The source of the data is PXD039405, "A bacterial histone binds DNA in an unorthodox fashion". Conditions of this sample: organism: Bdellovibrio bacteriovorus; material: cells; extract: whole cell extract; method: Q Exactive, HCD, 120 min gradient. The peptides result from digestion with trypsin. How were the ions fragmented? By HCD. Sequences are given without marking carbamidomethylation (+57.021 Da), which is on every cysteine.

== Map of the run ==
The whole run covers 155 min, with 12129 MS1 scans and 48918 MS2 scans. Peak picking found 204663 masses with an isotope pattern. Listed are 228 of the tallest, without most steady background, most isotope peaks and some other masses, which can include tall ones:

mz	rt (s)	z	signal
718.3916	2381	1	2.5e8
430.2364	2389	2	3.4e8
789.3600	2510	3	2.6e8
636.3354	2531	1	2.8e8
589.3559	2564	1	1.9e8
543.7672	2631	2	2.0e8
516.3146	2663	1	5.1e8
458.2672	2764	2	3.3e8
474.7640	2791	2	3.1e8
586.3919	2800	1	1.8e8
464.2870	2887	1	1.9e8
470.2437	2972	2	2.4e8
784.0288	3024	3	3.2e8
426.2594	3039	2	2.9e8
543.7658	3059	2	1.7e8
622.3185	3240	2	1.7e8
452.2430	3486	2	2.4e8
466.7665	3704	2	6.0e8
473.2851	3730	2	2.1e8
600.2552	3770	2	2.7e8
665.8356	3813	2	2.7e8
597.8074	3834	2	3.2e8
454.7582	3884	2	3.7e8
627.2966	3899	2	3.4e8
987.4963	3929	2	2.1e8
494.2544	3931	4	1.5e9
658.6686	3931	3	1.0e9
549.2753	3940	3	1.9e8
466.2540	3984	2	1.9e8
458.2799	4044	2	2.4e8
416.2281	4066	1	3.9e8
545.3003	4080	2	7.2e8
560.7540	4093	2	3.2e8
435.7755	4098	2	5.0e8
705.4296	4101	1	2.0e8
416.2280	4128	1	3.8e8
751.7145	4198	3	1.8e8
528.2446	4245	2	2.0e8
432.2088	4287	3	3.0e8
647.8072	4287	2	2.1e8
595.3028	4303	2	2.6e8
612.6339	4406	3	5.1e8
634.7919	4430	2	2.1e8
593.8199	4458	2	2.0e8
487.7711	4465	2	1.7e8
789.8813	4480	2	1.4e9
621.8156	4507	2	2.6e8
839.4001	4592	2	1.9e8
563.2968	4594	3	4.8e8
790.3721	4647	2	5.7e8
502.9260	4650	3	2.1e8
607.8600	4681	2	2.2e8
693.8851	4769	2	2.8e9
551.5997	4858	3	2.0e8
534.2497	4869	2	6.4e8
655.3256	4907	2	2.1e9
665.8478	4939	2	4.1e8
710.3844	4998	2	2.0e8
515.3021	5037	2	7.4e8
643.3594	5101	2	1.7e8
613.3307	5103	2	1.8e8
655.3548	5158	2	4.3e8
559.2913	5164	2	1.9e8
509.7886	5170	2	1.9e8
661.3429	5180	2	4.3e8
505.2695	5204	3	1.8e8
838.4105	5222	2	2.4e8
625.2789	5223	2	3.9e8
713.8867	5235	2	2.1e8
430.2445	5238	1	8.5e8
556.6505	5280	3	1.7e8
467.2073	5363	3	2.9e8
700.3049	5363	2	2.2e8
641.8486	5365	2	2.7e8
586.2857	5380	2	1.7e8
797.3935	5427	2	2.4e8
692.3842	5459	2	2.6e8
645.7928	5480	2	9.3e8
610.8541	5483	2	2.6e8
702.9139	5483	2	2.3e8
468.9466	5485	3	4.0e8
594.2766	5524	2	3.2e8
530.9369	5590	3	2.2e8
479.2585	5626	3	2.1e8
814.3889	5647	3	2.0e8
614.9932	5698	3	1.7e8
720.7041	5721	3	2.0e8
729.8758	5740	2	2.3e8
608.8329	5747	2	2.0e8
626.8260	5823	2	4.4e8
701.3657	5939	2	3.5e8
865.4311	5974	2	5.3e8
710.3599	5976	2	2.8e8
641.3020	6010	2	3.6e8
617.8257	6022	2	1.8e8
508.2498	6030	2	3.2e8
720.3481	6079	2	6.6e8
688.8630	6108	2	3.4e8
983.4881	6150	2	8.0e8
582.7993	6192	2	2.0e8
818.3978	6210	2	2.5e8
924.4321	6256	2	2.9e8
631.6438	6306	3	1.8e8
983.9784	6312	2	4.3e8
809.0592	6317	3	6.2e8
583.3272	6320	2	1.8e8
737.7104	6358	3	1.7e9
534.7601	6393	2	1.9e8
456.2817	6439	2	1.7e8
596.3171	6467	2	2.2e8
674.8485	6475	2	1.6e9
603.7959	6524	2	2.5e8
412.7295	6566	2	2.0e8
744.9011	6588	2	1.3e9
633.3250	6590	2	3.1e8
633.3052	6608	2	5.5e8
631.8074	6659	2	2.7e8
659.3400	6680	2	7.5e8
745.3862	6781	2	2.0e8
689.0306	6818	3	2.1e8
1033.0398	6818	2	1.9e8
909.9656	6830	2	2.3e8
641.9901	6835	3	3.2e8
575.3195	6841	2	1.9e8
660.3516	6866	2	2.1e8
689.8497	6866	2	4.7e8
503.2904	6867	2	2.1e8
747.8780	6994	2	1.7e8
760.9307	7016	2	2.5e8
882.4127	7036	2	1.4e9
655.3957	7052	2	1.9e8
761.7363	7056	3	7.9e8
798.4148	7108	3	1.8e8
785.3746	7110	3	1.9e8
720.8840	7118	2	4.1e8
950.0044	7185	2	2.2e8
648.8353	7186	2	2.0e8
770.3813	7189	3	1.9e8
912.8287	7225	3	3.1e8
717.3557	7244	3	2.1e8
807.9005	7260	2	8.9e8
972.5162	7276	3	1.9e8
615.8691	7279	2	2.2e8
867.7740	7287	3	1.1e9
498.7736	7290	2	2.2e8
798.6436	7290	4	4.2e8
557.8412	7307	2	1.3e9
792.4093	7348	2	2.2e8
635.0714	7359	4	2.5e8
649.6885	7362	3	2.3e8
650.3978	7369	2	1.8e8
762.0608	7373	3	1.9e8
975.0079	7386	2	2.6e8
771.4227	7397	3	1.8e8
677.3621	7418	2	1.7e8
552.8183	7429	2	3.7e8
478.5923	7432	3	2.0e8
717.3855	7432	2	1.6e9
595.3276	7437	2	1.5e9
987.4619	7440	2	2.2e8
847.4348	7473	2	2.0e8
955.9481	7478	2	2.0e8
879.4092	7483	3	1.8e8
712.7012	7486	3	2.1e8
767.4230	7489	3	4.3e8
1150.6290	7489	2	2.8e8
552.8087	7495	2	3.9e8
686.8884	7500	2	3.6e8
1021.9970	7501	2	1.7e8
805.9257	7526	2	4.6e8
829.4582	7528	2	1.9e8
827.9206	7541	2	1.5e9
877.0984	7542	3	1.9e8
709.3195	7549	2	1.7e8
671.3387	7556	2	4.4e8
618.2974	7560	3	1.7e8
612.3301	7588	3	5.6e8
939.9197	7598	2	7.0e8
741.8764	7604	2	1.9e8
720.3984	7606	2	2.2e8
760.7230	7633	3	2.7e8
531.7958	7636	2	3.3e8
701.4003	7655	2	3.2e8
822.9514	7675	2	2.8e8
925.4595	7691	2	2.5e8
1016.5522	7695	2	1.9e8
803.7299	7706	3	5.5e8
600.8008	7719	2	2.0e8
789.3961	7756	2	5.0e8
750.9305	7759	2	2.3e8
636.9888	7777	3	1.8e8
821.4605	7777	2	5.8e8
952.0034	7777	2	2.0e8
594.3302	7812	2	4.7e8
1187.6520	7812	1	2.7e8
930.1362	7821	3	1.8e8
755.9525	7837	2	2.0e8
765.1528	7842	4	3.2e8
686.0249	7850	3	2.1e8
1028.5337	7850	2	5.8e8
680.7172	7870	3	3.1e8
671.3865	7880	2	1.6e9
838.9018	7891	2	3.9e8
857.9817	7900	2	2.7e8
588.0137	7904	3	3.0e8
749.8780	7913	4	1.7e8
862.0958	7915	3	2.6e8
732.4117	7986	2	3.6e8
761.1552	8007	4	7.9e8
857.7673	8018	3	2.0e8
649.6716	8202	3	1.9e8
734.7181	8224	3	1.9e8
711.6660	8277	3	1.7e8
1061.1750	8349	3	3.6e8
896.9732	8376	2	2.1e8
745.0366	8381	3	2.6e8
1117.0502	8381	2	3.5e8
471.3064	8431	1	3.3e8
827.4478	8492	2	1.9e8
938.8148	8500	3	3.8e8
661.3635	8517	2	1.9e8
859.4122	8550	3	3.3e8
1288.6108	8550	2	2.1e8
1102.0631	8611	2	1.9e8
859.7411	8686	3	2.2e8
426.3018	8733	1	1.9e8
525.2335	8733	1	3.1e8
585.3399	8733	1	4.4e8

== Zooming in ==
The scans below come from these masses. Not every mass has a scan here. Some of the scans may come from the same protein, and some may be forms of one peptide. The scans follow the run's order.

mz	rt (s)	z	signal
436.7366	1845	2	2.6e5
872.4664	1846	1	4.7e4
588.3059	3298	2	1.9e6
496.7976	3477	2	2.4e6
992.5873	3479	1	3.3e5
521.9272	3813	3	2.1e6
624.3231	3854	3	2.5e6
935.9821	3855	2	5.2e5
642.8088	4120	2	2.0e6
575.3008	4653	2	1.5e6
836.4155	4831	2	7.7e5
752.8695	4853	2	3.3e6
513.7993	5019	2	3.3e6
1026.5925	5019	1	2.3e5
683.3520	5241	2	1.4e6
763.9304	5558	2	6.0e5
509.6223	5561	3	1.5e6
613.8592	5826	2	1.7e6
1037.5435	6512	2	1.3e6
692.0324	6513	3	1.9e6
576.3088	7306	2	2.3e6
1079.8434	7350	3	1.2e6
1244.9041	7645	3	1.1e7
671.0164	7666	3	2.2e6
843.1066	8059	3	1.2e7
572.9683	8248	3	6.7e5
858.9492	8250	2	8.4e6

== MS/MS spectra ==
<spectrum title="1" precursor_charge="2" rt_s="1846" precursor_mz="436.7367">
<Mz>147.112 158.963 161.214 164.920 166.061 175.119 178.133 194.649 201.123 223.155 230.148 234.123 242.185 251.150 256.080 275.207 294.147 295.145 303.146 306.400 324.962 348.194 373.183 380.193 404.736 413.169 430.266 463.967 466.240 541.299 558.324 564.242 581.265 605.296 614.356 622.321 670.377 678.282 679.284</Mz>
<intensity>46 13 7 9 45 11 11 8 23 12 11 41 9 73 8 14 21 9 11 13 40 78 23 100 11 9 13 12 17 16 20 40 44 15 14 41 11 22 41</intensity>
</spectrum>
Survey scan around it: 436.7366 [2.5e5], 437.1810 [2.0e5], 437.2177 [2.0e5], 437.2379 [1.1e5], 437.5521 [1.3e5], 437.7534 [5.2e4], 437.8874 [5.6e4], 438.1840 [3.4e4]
Peak labels: 147.11: y1 | 223.16: a2 | 230.15: y2-64 | 251.15: b2 | 294.15: y2 | 348.19: y6-64^2 | 380.19: y6^2 | 404.74: parent-64^2 | 430.27: y4-64 | 466.24: b4 | 558.32: y5-64 | 605.30: y5-17 | 622.32: y5
Putative peptide: IHQSLM(ox)K
How sure: almost certain
Protein: Endonuclease MutS2 (mutS, Q6MNH7)

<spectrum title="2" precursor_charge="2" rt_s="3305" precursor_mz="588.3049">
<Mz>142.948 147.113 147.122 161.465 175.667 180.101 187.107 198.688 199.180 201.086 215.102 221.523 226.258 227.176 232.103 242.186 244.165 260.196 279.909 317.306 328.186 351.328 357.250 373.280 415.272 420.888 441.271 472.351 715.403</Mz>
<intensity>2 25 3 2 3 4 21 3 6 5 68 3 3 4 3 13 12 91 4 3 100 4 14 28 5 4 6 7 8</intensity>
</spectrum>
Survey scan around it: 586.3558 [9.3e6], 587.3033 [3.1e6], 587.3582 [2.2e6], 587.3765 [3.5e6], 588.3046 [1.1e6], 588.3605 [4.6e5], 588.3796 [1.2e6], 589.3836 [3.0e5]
Peak labels: 147.11: y1 | 201.09: b2 | 242.19: y2-18 | 260.20: y2 | 357.25: y3 | 715.40: y6
Putative peptide: EAIM(ox)QTEPLK
How sure: highly likely
Protein: Endonuclease MutS2 (mutS, Q6MNH7)

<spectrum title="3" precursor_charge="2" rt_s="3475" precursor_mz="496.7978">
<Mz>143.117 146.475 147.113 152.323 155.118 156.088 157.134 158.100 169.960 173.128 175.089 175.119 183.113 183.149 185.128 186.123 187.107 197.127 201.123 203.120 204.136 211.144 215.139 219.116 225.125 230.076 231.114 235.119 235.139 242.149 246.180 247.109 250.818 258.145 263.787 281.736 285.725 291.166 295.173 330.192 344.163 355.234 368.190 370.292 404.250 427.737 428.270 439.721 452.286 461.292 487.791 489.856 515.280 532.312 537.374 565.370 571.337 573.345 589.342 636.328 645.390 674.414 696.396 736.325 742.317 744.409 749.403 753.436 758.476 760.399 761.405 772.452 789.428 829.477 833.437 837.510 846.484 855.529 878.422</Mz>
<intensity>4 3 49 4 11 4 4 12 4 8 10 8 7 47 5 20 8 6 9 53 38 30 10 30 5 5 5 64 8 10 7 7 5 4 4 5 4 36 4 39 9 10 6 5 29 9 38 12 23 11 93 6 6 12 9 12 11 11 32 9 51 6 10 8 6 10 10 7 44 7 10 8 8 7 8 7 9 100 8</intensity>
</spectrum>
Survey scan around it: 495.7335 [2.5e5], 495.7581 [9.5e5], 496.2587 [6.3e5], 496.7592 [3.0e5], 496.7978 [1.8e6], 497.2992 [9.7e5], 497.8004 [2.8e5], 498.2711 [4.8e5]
Peak labels: 147.11: y1 | 173.13: internal LS-28 | 183.11: internal LS-18 | 183.15: internal PL-28 | 186.12: y2-18 | 187.11: y2-17 | 201.12: internal LS | 204.14: y2 | 211.14: internal PL | 235.12: b2 | 242.15: internal LQ | 258.15: y5-17^2 | 291.17: y3 | 295.17: b5^2 | 330.19: b3-18 | 355.23: internal LLQ | 404.25: y4 | 428.27: y8^2 | 452.29: internal PLLQ | 461.29: b4 | 487.79: parent-18^2 | 515.28: y5-17 | 532.31: y5 | 565.37: internal PLLQL | 571.34: b5-18 | 589.34: b5 | 645.39: y6 | 758.48: y7 | 837.51: y8-18 | 846.48: b8 | 855.53: y8
Putative peptide: HPLLQLSGK
How sure: almost certain
Protein: Endonuclease MutS2 (mutS, Q6MNH7)

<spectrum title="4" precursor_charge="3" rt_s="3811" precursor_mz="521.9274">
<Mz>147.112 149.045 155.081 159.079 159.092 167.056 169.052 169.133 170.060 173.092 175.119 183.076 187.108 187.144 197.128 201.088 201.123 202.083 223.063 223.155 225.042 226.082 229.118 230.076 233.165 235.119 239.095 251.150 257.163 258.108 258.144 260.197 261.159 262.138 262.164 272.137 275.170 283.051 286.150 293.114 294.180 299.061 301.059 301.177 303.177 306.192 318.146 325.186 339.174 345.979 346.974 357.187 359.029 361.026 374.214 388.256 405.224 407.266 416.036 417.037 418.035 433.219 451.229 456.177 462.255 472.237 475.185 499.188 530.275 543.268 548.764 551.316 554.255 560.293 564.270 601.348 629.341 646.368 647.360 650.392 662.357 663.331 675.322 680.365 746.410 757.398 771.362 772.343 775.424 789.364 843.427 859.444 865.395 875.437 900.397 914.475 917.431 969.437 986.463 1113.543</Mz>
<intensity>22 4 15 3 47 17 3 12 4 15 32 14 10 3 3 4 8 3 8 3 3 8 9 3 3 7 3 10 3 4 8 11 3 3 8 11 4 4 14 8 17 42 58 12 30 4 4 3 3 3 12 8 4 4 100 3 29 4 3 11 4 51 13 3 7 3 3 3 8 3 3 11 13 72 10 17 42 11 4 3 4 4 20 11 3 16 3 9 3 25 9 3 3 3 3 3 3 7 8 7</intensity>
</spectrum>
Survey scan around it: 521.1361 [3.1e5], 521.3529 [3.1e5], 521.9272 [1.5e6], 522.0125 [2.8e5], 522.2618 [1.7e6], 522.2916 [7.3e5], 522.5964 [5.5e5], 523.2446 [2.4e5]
Peak labels: 159.09: immonium W | 169.13: internal PV-28 | 173.09: a2 | 175.12: y1 | 183.08: b2-18 | 197.13: internal PV | 201.09: b2 | 202.08: internal ND-28 | 223.16: internal LH-28 | 230.08: internal ND | 235.12: internal HP | 251.15: internal LH | 272.14: y4-17^2 | 286.15: y2-17 | 303.18: y2 | 325.19: internal PVQ | 357.19: y3-17 | 374.21: y3 | 433.22: b4-18 | 451.23: b4 | 530.28: b5-18 | 543.27: y4-17 | 548.76: y9-17^2 | 554.26: internal PVQND | 560.29: y4 | 629.34: b6-18 | 647.36: b6 | 675.32: y5 | 757.40: b7-18 | 771.36: y6-18 | 772.34: y6-17 | 789.36: y6 | 900.40: y7-17 | 917.43: y7 | 986.46: b9-18 | 1113.54: y9
Putative peptide: EALHPVQNDWAQR
How sure: almost certain
Protein: Endonuclease MutS2 (mutS, Q6MNH7)
Looks chimeric with: EAYEYLQK (2+, m/z 522.26): 147.11: y1 | 275.17: y2 | 388.26: y3 | 551.32: y4 | 680.37: y5 | 843.43: y6

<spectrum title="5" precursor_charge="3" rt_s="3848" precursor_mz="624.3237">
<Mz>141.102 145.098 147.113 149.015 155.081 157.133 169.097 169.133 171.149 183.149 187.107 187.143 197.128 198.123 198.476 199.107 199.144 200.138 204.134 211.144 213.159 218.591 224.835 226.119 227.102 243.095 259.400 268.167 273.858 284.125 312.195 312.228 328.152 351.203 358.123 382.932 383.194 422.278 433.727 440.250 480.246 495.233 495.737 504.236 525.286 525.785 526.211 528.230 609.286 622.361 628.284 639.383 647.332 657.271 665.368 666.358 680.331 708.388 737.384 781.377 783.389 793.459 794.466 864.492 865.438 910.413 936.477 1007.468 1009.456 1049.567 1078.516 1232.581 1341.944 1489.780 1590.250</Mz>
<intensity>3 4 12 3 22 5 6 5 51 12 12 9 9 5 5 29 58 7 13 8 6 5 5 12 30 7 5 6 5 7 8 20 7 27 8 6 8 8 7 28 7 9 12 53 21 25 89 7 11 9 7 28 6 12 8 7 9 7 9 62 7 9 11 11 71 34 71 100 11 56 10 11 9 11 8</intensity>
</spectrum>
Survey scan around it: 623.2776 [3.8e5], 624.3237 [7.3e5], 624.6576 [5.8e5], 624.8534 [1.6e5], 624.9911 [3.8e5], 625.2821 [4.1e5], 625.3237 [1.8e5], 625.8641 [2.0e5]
Peak labels: 147.11: y1 | 187.11: y2-17 | 197.13: b4-17^2 | 200.14: b2 | 204.13: y2 | 226.12: internal PGA | 328.15: internal PET | 351.20: y3 | 440.25: internal PITQ | 480.25: y4 | 495.23: y9-18^2 | 504.24: y9^2 | 528.23: internal PETAE | 609.29: y5 | 622.36: b6-17 | 639.38: b6 | 657.27: internal PETAEE | 680.33: y6 | 781.38: y7 | 793.46: b8 | 864.49: b9 | 910.41: y8 | 1007.47: y9 | 1078.52: y10 | 1232.58: y12
Putative peptide: AKPITQPGAPETAEEFGK
How sure: almost certain
Protein: Endonuclease MutS2 (mutS, Q6MNH7)
Looks chimeric with: VVLAGAAEDFKK (2+, m/z 624.35): 199.14: b2 | 312.23: b3 | 422.28: y3 | 737.38: y6 | 865.44: y8 | 936.48: y9 | 1049.57: y10

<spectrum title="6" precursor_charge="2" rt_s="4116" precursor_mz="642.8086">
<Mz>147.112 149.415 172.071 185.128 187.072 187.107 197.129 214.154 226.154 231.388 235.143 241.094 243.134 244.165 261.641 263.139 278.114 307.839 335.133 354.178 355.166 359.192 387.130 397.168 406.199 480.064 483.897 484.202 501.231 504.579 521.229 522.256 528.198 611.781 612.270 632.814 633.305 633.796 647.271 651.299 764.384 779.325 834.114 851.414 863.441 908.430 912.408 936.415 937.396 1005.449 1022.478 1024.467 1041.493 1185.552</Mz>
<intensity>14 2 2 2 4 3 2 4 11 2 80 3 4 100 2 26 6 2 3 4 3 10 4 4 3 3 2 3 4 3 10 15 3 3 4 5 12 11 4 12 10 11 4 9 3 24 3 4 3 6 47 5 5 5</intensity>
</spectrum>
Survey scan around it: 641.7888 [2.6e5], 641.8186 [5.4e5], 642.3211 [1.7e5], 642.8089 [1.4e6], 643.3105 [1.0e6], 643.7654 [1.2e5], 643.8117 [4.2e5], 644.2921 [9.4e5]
Peak labels: 147.11: y1 | 172.07: internal NG | 226.15: y2-18 | 235.14: a2 | 243.13: internal LE | 244.17: y2 | 263.14: b2 | 278.11: internal YN | 335.13: internal YNG | 359.19: y3 | 406.20: internal LEY | 521.23: b5 | 522.26: y4 | 651.30: y5 | 764.38: y6 | 851.41: y7 | 908.43: y8 | 1005.45: y9-17 | 1022.48: y9 | 1185.55: y10
Putative peptide: VYNGSLEYDPK
How sure: almost certain
Protein: Endonuclease MutS2 (mutS, Q6MNH7)

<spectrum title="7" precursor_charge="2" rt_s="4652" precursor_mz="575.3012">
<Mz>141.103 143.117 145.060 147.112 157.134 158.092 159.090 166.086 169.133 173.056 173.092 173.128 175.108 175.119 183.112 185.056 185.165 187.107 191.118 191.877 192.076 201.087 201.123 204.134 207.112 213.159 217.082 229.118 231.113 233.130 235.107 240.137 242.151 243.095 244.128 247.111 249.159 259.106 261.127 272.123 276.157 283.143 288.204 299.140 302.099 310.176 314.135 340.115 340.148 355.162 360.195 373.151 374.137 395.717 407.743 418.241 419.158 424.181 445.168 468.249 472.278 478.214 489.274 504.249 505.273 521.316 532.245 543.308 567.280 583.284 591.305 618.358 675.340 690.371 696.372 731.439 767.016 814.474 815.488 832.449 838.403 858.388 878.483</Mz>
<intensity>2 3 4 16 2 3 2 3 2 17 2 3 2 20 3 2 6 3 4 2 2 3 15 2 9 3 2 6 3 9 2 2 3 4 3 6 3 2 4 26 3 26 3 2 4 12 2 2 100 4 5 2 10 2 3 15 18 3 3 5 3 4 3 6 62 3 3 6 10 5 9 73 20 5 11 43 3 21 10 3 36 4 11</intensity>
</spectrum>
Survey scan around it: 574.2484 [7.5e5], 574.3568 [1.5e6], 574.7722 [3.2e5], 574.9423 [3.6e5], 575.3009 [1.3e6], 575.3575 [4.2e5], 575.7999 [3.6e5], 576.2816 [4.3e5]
Peak labels: 145.06: a2 | 158.09: y1-17 | 173.06: b2 | 175.12: y1 | 244.13: a3 | 272.12: b3 | 355.16: b4-64 | 360.20: internal VM(ox)I | 418.24: y4 | 419.16: b4 | 468.25: b5-64 | 489.27: y9^2 | 504.25: a5 | 505.27: y5 | 532.25: b5 | 618.36: y6 | 731.44: y7 | 814.47: y8-64 | 858.39: b9-18 | 878.48: y8
Putative peptide: GDVM(ox)ILSGSVR
How sure: almost certain
Protein: Endonuclease MutS2 (mutS, Q6MNH7)

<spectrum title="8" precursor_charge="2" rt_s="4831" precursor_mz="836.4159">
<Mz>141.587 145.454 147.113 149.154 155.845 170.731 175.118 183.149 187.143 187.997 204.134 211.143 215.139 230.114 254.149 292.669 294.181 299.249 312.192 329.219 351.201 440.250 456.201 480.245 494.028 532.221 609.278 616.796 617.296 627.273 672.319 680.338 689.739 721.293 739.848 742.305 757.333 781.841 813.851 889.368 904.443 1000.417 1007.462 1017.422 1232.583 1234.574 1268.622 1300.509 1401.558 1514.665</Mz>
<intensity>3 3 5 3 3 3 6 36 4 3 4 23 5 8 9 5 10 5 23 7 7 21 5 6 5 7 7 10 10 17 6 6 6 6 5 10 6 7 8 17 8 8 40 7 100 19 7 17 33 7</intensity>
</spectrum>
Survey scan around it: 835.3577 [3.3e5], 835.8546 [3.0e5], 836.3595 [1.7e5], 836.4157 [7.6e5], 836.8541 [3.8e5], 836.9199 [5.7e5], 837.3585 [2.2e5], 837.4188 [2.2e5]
Against scan 5, this peptide measures about 199.13 Da lighter. The peaks in common include scan 5's y1, y2, y3, y4, y5, y6, y9 and y12. Moved by the same mass: that scan's b6 to 440.25 (b4 here).
Peak labels: 147.11: y1 | 183.15: a2 | 187.14: internal IT-28 | 204.13: y2 | 211.14: b2 | 215.14: internal IT | 230.11: internal TQ | 294.18: b3-18 | 312.19: b3 | 351.20: y3 | 440.25: b4 | 480.25: y4 | 609.28: y5 | 616.80: y12^2 | 617.30: y12^2 M+1 | 672.32: y13-17^2 | 680.34: y6 | 1007.46: y9 | 1232.58: y12
Putative peptide: PITQPGAPETAEEFGK
How sure: almost certain
Protein: Endonuclease MutS2 (mutS, Q6MNH7)

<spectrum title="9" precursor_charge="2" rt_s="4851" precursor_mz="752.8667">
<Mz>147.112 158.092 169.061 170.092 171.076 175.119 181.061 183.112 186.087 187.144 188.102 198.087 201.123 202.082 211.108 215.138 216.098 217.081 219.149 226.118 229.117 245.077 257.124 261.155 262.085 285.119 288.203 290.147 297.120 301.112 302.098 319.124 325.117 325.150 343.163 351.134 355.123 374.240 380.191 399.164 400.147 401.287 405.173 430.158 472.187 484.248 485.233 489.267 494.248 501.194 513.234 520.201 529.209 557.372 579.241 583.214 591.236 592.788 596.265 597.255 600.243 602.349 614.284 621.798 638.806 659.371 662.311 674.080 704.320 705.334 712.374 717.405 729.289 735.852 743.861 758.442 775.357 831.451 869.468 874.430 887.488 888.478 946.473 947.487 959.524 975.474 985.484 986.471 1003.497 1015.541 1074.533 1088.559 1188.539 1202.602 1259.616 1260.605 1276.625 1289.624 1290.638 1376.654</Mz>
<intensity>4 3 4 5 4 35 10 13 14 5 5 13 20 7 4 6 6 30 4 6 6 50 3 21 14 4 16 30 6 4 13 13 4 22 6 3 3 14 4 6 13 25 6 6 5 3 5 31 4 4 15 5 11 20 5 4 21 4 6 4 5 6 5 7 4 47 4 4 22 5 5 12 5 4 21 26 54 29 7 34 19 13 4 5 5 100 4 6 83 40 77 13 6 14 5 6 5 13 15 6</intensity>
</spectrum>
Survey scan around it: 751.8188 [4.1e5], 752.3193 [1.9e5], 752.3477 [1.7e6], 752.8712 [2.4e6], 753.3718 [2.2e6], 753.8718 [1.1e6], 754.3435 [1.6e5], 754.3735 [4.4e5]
Peak labels: 158.09: y1-17 | 175.12: y1 | 188.10: a2 | 198.09: b2-18 | 216.10: b2 | 285.12: b3-18 | 290.15: y2 | 302.10: internal ADD | 399.16: b4-18 | 400.15: b4-17 | 405.17: y3 | 513.23: b5-17 | 520.20: y4 | 591.24: y5 | 704.32: y6 | 743.86: parent-18^2 | 775.36: y7 | 874.43: y8 | 975.47: y9 | 1088.56: y10 | 1202.60: y11 | 1289.62: y12 | 1290.64: y12 M+1 | 1376.65: y13
Putative peptide: QSSNITVALADDDR
How sure: almost certain
Protein: Endonuclease MutS2 (mutS, Q6MNH7)

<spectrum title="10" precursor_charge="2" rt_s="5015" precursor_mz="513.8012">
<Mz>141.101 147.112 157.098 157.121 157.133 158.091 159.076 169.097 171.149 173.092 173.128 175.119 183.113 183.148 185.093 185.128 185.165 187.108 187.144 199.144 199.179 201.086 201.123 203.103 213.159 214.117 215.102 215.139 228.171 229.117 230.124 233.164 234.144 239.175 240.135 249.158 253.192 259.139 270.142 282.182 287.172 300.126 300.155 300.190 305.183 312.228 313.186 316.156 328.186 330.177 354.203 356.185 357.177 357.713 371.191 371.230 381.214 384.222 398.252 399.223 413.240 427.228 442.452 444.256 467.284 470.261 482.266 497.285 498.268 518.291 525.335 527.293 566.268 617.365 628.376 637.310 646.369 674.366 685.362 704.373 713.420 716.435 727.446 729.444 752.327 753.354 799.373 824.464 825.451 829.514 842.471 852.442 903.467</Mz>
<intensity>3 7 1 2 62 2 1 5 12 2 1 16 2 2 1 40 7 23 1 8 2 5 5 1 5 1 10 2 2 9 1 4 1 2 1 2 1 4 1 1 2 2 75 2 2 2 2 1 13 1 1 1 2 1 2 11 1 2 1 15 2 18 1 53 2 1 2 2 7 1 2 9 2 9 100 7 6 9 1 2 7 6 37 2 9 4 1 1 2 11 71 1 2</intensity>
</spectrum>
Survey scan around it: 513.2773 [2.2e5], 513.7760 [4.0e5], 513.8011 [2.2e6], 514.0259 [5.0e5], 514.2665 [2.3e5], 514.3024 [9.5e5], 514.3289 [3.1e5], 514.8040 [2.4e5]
Peak labels: 141.10: internal AP-28 | 157.13: a2 | 158.09: y1-17 | 169.10: internal AP | 173.09: internal AT | 175.12: y1 | 185.13: b2 | 185.17: internal VL-28 | 187.11: internal DV-28 | 201.12: internal LD-28 | 213.16: internal VL | 215.10: internal DV | 229.12: internal LD | 240.14: internal APA | 259.14: y2-17 | 282.18: internal LAP | 300.16: b3 | 328.19: internal LDV | 330.18: y3-17 | 371.23: a4 | 381.21: b4-18 | 399.22: b4 | 427.23: y4-17 | 444.26: y4 | 497.29: y5-18 | 498.27: y5-17 | 628.38: y6 | 727.45: y7 | 824.46: y8-18 | 825.45: y8-17 | 842.47: y8
Putative peptide: ALDVLAPATR
How sure: almost certain
Protein: Endonuclease MutS2 (mutS, Q6MNH7)
Looks chimeric with: VVLVVNVASK (2+, m/z 514.33): 147.11: y1 | 199.14: b2 | 234.14: y2 | 305.18: y3 | 312.23: b3 | 518.29: y5 | 617.37: y6 | 829.51: y8

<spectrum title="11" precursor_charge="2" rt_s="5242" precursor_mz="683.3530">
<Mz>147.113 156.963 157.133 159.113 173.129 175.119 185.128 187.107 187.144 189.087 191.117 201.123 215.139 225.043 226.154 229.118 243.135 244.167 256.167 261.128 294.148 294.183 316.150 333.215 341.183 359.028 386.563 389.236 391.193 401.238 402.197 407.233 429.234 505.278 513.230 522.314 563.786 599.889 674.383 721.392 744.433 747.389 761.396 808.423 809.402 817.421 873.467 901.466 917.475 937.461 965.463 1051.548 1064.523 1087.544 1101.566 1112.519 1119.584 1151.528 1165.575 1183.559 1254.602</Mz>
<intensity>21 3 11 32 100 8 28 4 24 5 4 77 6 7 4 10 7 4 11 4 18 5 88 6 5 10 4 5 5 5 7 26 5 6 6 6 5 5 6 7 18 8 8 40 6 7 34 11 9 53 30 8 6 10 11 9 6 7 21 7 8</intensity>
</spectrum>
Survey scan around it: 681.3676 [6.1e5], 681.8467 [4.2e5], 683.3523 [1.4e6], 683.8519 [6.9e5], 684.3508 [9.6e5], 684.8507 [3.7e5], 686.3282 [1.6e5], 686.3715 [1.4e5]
Peak labels: 147.11: y1 | 173.13: a2 | 201.12: b2 | 215.14: internal IE-28 | 229.12: internal LD | 243.14: internal IE | 261.13: internal LM(ox) | 294.15: y2 | 316.15: b3 | 401.24: a4 | 402.20: internal SSQV | 407.23: y3 | 429.23: b4 | 721.39: y6 | 808.42: y7 | 873.47: y8-64 | 937.46: y8 | 1165.58: y10
Putative peptide: SLDIESSQVLM(ox)K
How sure: almost certain
Protein: Endonuclease MutS2 (mutS, Q6MNH7)
Looks chimeric with: LAAFGM(ox)SGEVIEK (2+, m/z 684.35): 185.13: b2 | 256.17: b3 | 389.24: y3 | 965.46: y9 | 1183.56: y11 | 1254.60: y12

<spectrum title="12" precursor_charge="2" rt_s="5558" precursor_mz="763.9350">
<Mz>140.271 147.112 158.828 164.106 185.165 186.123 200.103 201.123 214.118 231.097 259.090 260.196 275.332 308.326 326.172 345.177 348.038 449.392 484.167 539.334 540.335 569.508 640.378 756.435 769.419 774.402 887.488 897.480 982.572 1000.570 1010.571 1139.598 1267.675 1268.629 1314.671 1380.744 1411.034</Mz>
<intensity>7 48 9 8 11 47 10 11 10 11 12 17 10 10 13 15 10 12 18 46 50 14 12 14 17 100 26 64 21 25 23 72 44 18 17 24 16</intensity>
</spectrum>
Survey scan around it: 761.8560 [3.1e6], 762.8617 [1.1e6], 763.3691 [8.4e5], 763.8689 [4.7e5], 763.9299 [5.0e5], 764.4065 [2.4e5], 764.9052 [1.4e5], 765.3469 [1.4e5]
Peak labels: 147.11: y1 | 260.20: y2 | 640.38: b6 | 769.42: b7 | 887.49: y7 | 897.48: b8 | 982.57: y8-18 | 1000.57: y8 | 1010.57: b9 | 1139.60: b10 | 1267.68: b11 | 1380.74: b12
Putative peptide: ARLEGLEQIEQLK
How sure: highly likely
Protein: Endonuclease MutS2 (mutS, Q6MNH7)

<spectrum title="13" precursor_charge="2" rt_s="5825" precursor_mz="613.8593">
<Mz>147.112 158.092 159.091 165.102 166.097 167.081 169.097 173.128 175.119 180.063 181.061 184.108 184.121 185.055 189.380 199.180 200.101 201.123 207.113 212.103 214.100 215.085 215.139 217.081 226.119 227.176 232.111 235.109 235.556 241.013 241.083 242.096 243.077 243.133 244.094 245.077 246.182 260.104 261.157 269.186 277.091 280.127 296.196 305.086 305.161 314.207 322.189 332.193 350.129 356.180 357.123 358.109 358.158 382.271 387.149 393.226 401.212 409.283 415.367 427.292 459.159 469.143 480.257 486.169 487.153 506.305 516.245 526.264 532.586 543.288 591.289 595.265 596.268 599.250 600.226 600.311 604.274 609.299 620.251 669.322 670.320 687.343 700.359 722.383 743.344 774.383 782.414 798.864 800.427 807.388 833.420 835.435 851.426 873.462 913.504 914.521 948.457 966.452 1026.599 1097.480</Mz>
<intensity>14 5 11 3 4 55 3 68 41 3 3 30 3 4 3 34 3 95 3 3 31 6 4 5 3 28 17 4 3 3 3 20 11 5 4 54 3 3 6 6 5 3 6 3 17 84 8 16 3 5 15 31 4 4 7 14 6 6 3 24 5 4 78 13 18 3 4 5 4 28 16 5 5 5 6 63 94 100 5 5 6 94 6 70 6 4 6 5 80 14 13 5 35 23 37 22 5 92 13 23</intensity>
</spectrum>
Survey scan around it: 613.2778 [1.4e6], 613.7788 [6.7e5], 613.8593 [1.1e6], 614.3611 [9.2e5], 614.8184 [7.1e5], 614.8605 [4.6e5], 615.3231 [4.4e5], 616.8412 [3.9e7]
Peak labels: 147.11: y1 | 173.13: a2 | 201.12: b2 | 261.16: y3 | 296.20: b3-18 | 314.21: b3 | 332.19: y4 | 409.28: b4-18 | 427.29: b4 | 526.26: y6-17 | 543.29: y6 | 600.31: y7 | 670.32: y8-17 | 687.34: y8 | 782.41: y9-18 | 800.43: y9 | 913.50: y10 | 1026.60: y11
Putative peptide: SILLLSGPNAGGK
How sure: almost certain
Protein: Endonuclease MutS2 (mutS, Q6MNH7)
Looks chimeric with: QMDELESAFR (2+, m/z 613.28): 175.12: y1 | 322.19: y2 | 393.23: y3 | 480.26: y4 | 609.30: y5 | 722.38: y6 | 851.43: y7 | 966.45: y8

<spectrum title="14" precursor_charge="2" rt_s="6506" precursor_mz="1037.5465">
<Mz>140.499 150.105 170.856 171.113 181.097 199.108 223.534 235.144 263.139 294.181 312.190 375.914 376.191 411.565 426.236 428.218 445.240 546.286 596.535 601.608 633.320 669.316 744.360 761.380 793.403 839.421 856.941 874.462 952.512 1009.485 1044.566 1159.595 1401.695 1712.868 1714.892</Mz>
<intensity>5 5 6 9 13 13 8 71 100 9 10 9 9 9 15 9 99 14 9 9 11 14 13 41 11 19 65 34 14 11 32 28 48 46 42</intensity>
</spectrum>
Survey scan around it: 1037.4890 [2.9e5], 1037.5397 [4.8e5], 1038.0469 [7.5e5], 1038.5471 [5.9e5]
Peak labels: 171.11: internal GI | 181.10: internal PT-18 | 199.11: internal PT | 235.14: a2 | 263.14: b2 | 294.18: internal PTL-18 | 312.19: internal PTL | 426.24: internal PTLN | 445.24: y4 | 546.29: y5 | 633.32: y6 | 669.32: internal PTLNQD | 761.38: y7 | 856.94: y16^2 | 874.46: y8 | 1044.57: y10 | 1159.60: y11 | 1401.70: y13 | 1712.87: y16
Putative peptide: VYVPTLNQDGIIQSTPNSK
How sure: almost certain
Protein: Endonuclease MutS2 (mutS, Q6MNH7)

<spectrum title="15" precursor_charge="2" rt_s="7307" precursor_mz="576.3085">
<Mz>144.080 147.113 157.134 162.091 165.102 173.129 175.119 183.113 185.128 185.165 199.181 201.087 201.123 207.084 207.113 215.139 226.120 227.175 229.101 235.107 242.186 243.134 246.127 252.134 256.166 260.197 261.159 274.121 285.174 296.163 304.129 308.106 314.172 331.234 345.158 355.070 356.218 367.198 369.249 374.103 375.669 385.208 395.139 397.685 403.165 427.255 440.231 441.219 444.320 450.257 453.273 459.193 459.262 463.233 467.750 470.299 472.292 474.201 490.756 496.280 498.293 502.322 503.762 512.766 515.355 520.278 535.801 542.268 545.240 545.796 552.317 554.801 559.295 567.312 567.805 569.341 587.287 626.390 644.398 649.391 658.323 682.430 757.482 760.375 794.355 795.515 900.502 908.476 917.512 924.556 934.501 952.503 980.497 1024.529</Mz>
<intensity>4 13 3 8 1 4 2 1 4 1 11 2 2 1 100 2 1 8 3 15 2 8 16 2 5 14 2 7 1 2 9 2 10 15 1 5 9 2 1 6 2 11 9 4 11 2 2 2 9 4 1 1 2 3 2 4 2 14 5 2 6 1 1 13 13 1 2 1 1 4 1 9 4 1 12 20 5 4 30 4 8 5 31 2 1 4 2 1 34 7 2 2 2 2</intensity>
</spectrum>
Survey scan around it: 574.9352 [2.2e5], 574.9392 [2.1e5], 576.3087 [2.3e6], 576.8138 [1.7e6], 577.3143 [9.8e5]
Peak labels: 147.11: y1 | 157.13: internal AL-28 | 185.13: internal AL | 201.09: internal EA | 207.11: a2 | 215.14: internal LE-28 | 235.11: b2 | 242.19: y2-18 | 243.13: internal LE | 246.13: internal CL-28 | 256.17: internal ALA | 260.20: y2 | 274.12: internal CL | 296.16: internal LEA-18 | 308.11: internal FC | 314.17: internal LEA | 331.23: y3 | 369.25: internal ALAL | 385.21: internal EALA | 395.14: b3 | 403.17: internal CLE | 427.26: internal LEAL | 444.32: y4 | 450.26: y8-18^2 | 459.26: y8^2 | 474.20: internal CLEA | 515.36: y5 | 626.39: y6-18 | 644.40: y6 | 757.48: y7 | 917.51: y8
Putative peptide: SFCLEALALK
How sure: almost certain
Protein: Endonuclease MutS2 (mutS, Q6MNH7)

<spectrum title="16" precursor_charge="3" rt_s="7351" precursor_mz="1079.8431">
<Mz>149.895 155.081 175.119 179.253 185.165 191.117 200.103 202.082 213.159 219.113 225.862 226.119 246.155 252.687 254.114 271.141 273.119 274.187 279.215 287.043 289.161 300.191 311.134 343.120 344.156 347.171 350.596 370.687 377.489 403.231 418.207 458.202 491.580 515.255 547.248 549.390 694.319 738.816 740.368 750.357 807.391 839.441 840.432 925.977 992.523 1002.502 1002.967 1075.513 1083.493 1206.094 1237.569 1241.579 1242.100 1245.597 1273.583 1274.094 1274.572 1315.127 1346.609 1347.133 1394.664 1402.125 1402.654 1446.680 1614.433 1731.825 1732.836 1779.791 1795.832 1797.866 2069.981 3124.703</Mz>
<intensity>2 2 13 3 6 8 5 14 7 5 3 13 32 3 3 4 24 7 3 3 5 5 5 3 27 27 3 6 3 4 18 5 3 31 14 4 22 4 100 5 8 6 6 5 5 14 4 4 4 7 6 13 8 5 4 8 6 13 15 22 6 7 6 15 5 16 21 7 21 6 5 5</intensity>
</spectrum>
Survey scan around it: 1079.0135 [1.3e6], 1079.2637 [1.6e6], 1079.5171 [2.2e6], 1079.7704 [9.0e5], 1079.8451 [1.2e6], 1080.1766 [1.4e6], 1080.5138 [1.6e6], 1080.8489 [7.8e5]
Peak labels: 175.12: y1 | 191.12: a2 | 219.11: b2 | 274.19: y2 | 347.17: b3 | 403.23: y3 | 418.21: b4 | 992.52: y8 | 1237.57: y21^2 | 1245.60: y11-64 | 1346.61: y23^2 | 1402.13: y24-17^2 | 1795.83: y15
Putative peptide: FAQAQFANQVEAHPIEFSDDSM(ox)ELIEVR
How sure: highly likely
Protein: Endonuclease MutS2 (mutS, Q6MNH7)

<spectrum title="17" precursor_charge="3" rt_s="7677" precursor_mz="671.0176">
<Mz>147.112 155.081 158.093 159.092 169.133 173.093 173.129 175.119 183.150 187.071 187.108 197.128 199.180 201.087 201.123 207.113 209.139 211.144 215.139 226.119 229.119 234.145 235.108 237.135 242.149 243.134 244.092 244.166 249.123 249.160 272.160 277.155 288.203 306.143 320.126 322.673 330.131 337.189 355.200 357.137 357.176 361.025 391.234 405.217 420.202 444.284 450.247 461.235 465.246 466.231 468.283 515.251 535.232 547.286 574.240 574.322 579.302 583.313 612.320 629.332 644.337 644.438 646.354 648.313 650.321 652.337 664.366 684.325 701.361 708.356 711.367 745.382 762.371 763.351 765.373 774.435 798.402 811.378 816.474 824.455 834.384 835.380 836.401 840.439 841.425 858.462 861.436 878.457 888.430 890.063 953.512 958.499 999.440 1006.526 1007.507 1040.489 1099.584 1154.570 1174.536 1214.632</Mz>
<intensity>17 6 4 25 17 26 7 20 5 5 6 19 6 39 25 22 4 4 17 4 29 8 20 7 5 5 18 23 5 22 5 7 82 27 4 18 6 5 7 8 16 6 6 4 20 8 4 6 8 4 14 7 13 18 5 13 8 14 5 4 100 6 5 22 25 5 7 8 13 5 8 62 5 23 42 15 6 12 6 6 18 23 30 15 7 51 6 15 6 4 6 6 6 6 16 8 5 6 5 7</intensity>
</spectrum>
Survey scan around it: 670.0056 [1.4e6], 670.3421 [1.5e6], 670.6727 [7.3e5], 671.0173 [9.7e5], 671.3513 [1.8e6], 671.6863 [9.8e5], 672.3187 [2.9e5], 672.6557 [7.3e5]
Peak labels: 158.09: y1-17 | 173.09: a2 | 175.12: y1 | 201.09: b2 | 272.16: internal SAI | 288.20: y2 | 322.67: y6^2 | 330.13: b3 | 355.20: internal PVSA | 357.18: internal IDQ | 468.28: internal PVSAI | 547.29: y5 | 583.31: internal PVSAID | 644.34: y6 | 664.37: y12^2 | 684.33: b7 | 745.38: y7 | 858.46: y8 | 1040.49: b10 | 1214.63: y11
Putative peptide: AEEPVSAIDQILTPSGDIR
How sure: almost certain
Protein: Endonuclease MutS2 (mutS, Q6MNH7)

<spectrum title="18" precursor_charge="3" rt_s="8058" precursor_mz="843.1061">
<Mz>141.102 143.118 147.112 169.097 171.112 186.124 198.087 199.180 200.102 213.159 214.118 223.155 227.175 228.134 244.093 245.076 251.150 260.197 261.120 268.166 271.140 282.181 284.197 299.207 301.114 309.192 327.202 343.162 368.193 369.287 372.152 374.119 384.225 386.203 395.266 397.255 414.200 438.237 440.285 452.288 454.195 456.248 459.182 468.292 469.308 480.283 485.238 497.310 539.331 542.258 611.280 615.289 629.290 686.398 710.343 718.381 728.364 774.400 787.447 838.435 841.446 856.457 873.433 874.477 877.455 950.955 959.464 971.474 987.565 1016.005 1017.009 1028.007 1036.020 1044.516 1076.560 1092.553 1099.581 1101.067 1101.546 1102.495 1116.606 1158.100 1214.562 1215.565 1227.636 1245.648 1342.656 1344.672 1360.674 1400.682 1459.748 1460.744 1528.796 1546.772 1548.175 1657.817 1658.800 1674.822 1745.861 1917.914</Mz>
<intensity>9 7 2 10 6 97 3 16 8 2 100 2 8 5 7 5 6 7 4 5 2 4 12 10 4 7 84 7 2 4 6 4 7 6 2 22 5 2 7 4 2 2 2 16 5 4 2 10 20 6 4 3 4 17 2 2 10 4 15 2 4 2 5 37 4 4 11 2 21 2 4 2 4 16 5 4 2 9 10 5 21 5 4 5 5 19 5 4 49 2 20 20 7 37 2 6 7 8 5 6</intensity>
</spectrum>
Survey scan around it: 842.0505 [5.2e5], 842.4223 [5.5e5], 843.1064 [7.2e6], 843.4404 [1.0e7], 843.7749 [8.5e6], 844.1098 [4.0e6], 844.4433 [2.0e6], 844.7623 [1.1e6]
Peak labels: 143.12: internal IG-28 | 147.11: y1 | 171.11: internal IG | 186.12: a2 | 199.18: internal LI-28 | 200.10: internal AQ | 213.16: internal VL | 214.12: b2 | 223.16: internal HL-28 | 227.18: internal LI | 228.13: internal GIG | 244.09: internal GDA | 245.08: internal DE | 251.15: internal HL | 260.20: y2 | 284.20: internal LIG | 299.21: a3 | 309.19: b3-18 | 327.20: b3 | 343.16: internal GIGD | 372.15: internal GDAQ | 374.12: internal DEE | 386.20: internal AQSV | 397.26: y3 | 440.29: b4 | 468.29: y4 | 480.28: b5-17 | 497.31: b5 | 539.33: y5 | 686.40: y6 | 787.45: y7 | 873.43: y16^2 | 874.48: y8 | 950.96: y18-17^2 | 959.46: y18^2 | 987.57: y9 | 1016.01: y19^2 | 1044.52: y20^2 | 1092.55: y21-17^2 | 1099.58: y10-17 | 1101.07: y21^2 | 1116.61: y10 | 1227.64: y11-18 | 1245.65: y11 | 1342.66: y12-18 | 1360.67: y12 | 1459.75: y13 | 1460.74: y13 M+1 | 1546.77: y14 | 1657.82: y15-17 | 1674.82: y15 | 1745.86: y16 | 1917.91: y18
Putative peptide: NVLIGIGDAQSVDEELSTFAAHLK
How sure: almost certain
Protein: Endonuclease MutS2 (mutS, Q6MNH7)

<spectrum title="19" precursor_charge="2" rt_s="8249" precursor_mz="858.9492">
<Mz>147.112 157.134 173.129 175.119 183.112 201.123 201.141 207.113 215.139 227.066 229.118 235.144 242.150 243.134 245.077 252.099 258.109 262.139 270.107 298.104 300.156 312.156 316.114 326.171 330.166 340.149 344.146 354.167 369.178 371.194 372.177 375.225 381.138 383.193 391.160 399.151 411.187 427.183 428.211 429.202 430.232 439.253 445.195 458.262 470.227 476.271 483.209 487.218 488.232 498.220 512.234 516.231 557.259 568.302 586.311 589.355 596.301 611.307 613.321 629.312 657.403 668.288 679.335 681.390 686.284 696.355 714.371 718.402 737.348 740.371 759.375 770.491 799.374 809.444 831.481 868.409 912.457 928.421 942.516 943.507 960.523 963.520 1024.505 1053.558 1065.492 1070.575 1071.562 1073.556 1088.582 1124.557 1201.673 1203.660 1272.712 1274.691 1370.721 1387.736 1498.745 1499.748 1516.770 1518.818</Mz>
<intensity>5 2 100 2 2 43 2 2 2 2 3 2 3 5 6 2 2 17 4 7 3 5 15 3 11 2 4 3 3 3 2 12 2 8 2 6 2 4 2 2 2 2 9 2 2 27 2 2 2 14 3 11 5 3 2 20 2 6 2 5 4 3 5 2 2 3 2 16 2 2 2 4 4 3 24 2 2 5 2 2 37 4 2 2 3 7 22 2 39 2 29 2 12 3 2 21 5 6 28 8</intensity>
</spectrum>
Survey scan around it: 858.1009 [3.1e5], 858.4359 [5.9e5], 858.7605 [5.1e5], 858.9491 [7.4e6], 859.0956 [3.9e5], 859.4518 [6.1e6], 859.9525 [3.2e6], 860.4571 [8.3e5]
Peak labels: 147.11: y1 | 173.13: a2 | 183.11: b2-18 | 201.12: b2 | 215.14: internal LT | 227.07: internal ED-18 | 229.12: internal VE | 242.15: internal LQ | 243.13: internal EL | 245.08: internal ED | 258.11: internal QE | 262.14: y2 | 298.10: internal EDA-18 | 300.16: internal DAL | 312.16: b3-18 | 316.11: internal EDA | 330.17: b3 | 344.15: internal VED | 354.17: internal ELE-18 | 371.19: internal LQE | 372.18: internal ELE | 375.23: y3 | 427.18: b4-18 | 428.21: internal DALQ | 445.20: b4 | 458.26: y4-18 | 476.27: y4 | 488.23: a5 | 498.22: b5-18 | 516.23: b5 | 589.36: y5 | 611.31: b6-18 | 629.31: b6 | 718.40: y6 | 831.48: y7 | 868.41: b8-18 | 942.52: y8-18 | 943.51: y8-17 | 960.52: y8 | 1070.58: y9-18 | 1071.56: y9-17 | 1088.58: y9 | 1201.67: y10 | 1272.71: y11 | 1370.72: y12-17 | 1387.74: y12 | 1498.75: y13-18 | 1499.75: y13-17 | 1516.77: y13
Putative peptide: TVEDALQELELTLDK
How sure: almost certain
Protein: Endonuclease MutS2 (mutS, Q6MNH7)

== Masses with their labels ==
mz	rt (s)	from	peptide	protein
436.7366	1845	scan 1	IHQSLM(ox)K	mutS
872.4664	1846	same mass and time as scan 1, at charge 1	IHQSLM(ox)K	mutS
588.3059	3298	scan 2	EAIM(ox)QTEPLK	mutS
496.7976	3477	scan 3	HPLLQLSGK	mutS
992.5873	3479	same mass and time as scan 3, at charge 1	HPLLQLSGK	mutS
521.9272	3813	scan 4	EALHPVQNDWAQR	mutS
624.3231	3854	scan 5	AKPITQPGAPETAEEFGK	mutS
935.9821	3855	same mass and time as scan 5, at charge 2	AKPITQPGAPETAEEFGK	mutS
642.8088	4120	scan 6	VYNGSLEYDPK	mutS
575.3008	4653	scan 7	GDVM(ox)ILSGSVR	mutS
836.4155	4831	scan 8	PITQPGAPETAEEFGK	mutS
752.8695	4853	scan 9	QSSNITVALADDDR	mutS
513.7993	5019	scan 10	ALDVLAPATR	mutS
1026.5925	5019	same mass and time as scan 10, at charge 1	ALDVLAPATR	mutS
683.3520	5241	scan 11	SLDIESSQVLM(ox)K	mutS
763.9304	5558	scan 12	ARLEGLEQIEQLK	mutS
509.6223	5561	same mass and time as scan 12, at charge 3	ARLEGLEQIEQLK	mutS
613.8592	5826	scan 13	SILLLSGPNAGGK	mutS
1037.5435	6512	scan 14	VYVPTLNQDGIIQSTPNSK	mutS
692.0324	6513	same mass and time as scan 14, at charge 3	VYVPTLNQDGIIQSTPNSK	mutS
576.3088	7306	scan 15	SFCLEALALK	mutS
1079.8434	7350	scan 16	FAQAQFANQVEAHPIEFSDDSM(ox)ELIEVR	mutS
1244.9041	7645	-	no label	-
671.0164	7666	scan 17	AEEPVSAIDQILTPSGDIR	mutS
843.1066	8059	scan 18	NVLIGIGDAQSVDEELSTFAAHLK	mutS
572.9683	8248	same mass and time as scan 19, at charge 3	TVEDALQELELTLDK	mutS
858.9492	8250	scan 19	TVEDALQELELTLDK	mutS

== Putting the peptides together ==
- Scans 1, 2, 3, 4, 5, 6, 7, 8, 9, 10, 11, 12, 13, 14, 15, 16, 17, 18 and 19: 19 peptides of Endonuclease MutS2 (mutS, Q6MNH7). These scans cover residues 27-36, 92-140, 256-267, 273-309, 323-335, 368-391, 457-467, 502-524, 606-623, 631-660, 684-697 and 705-719 of its 776 residues.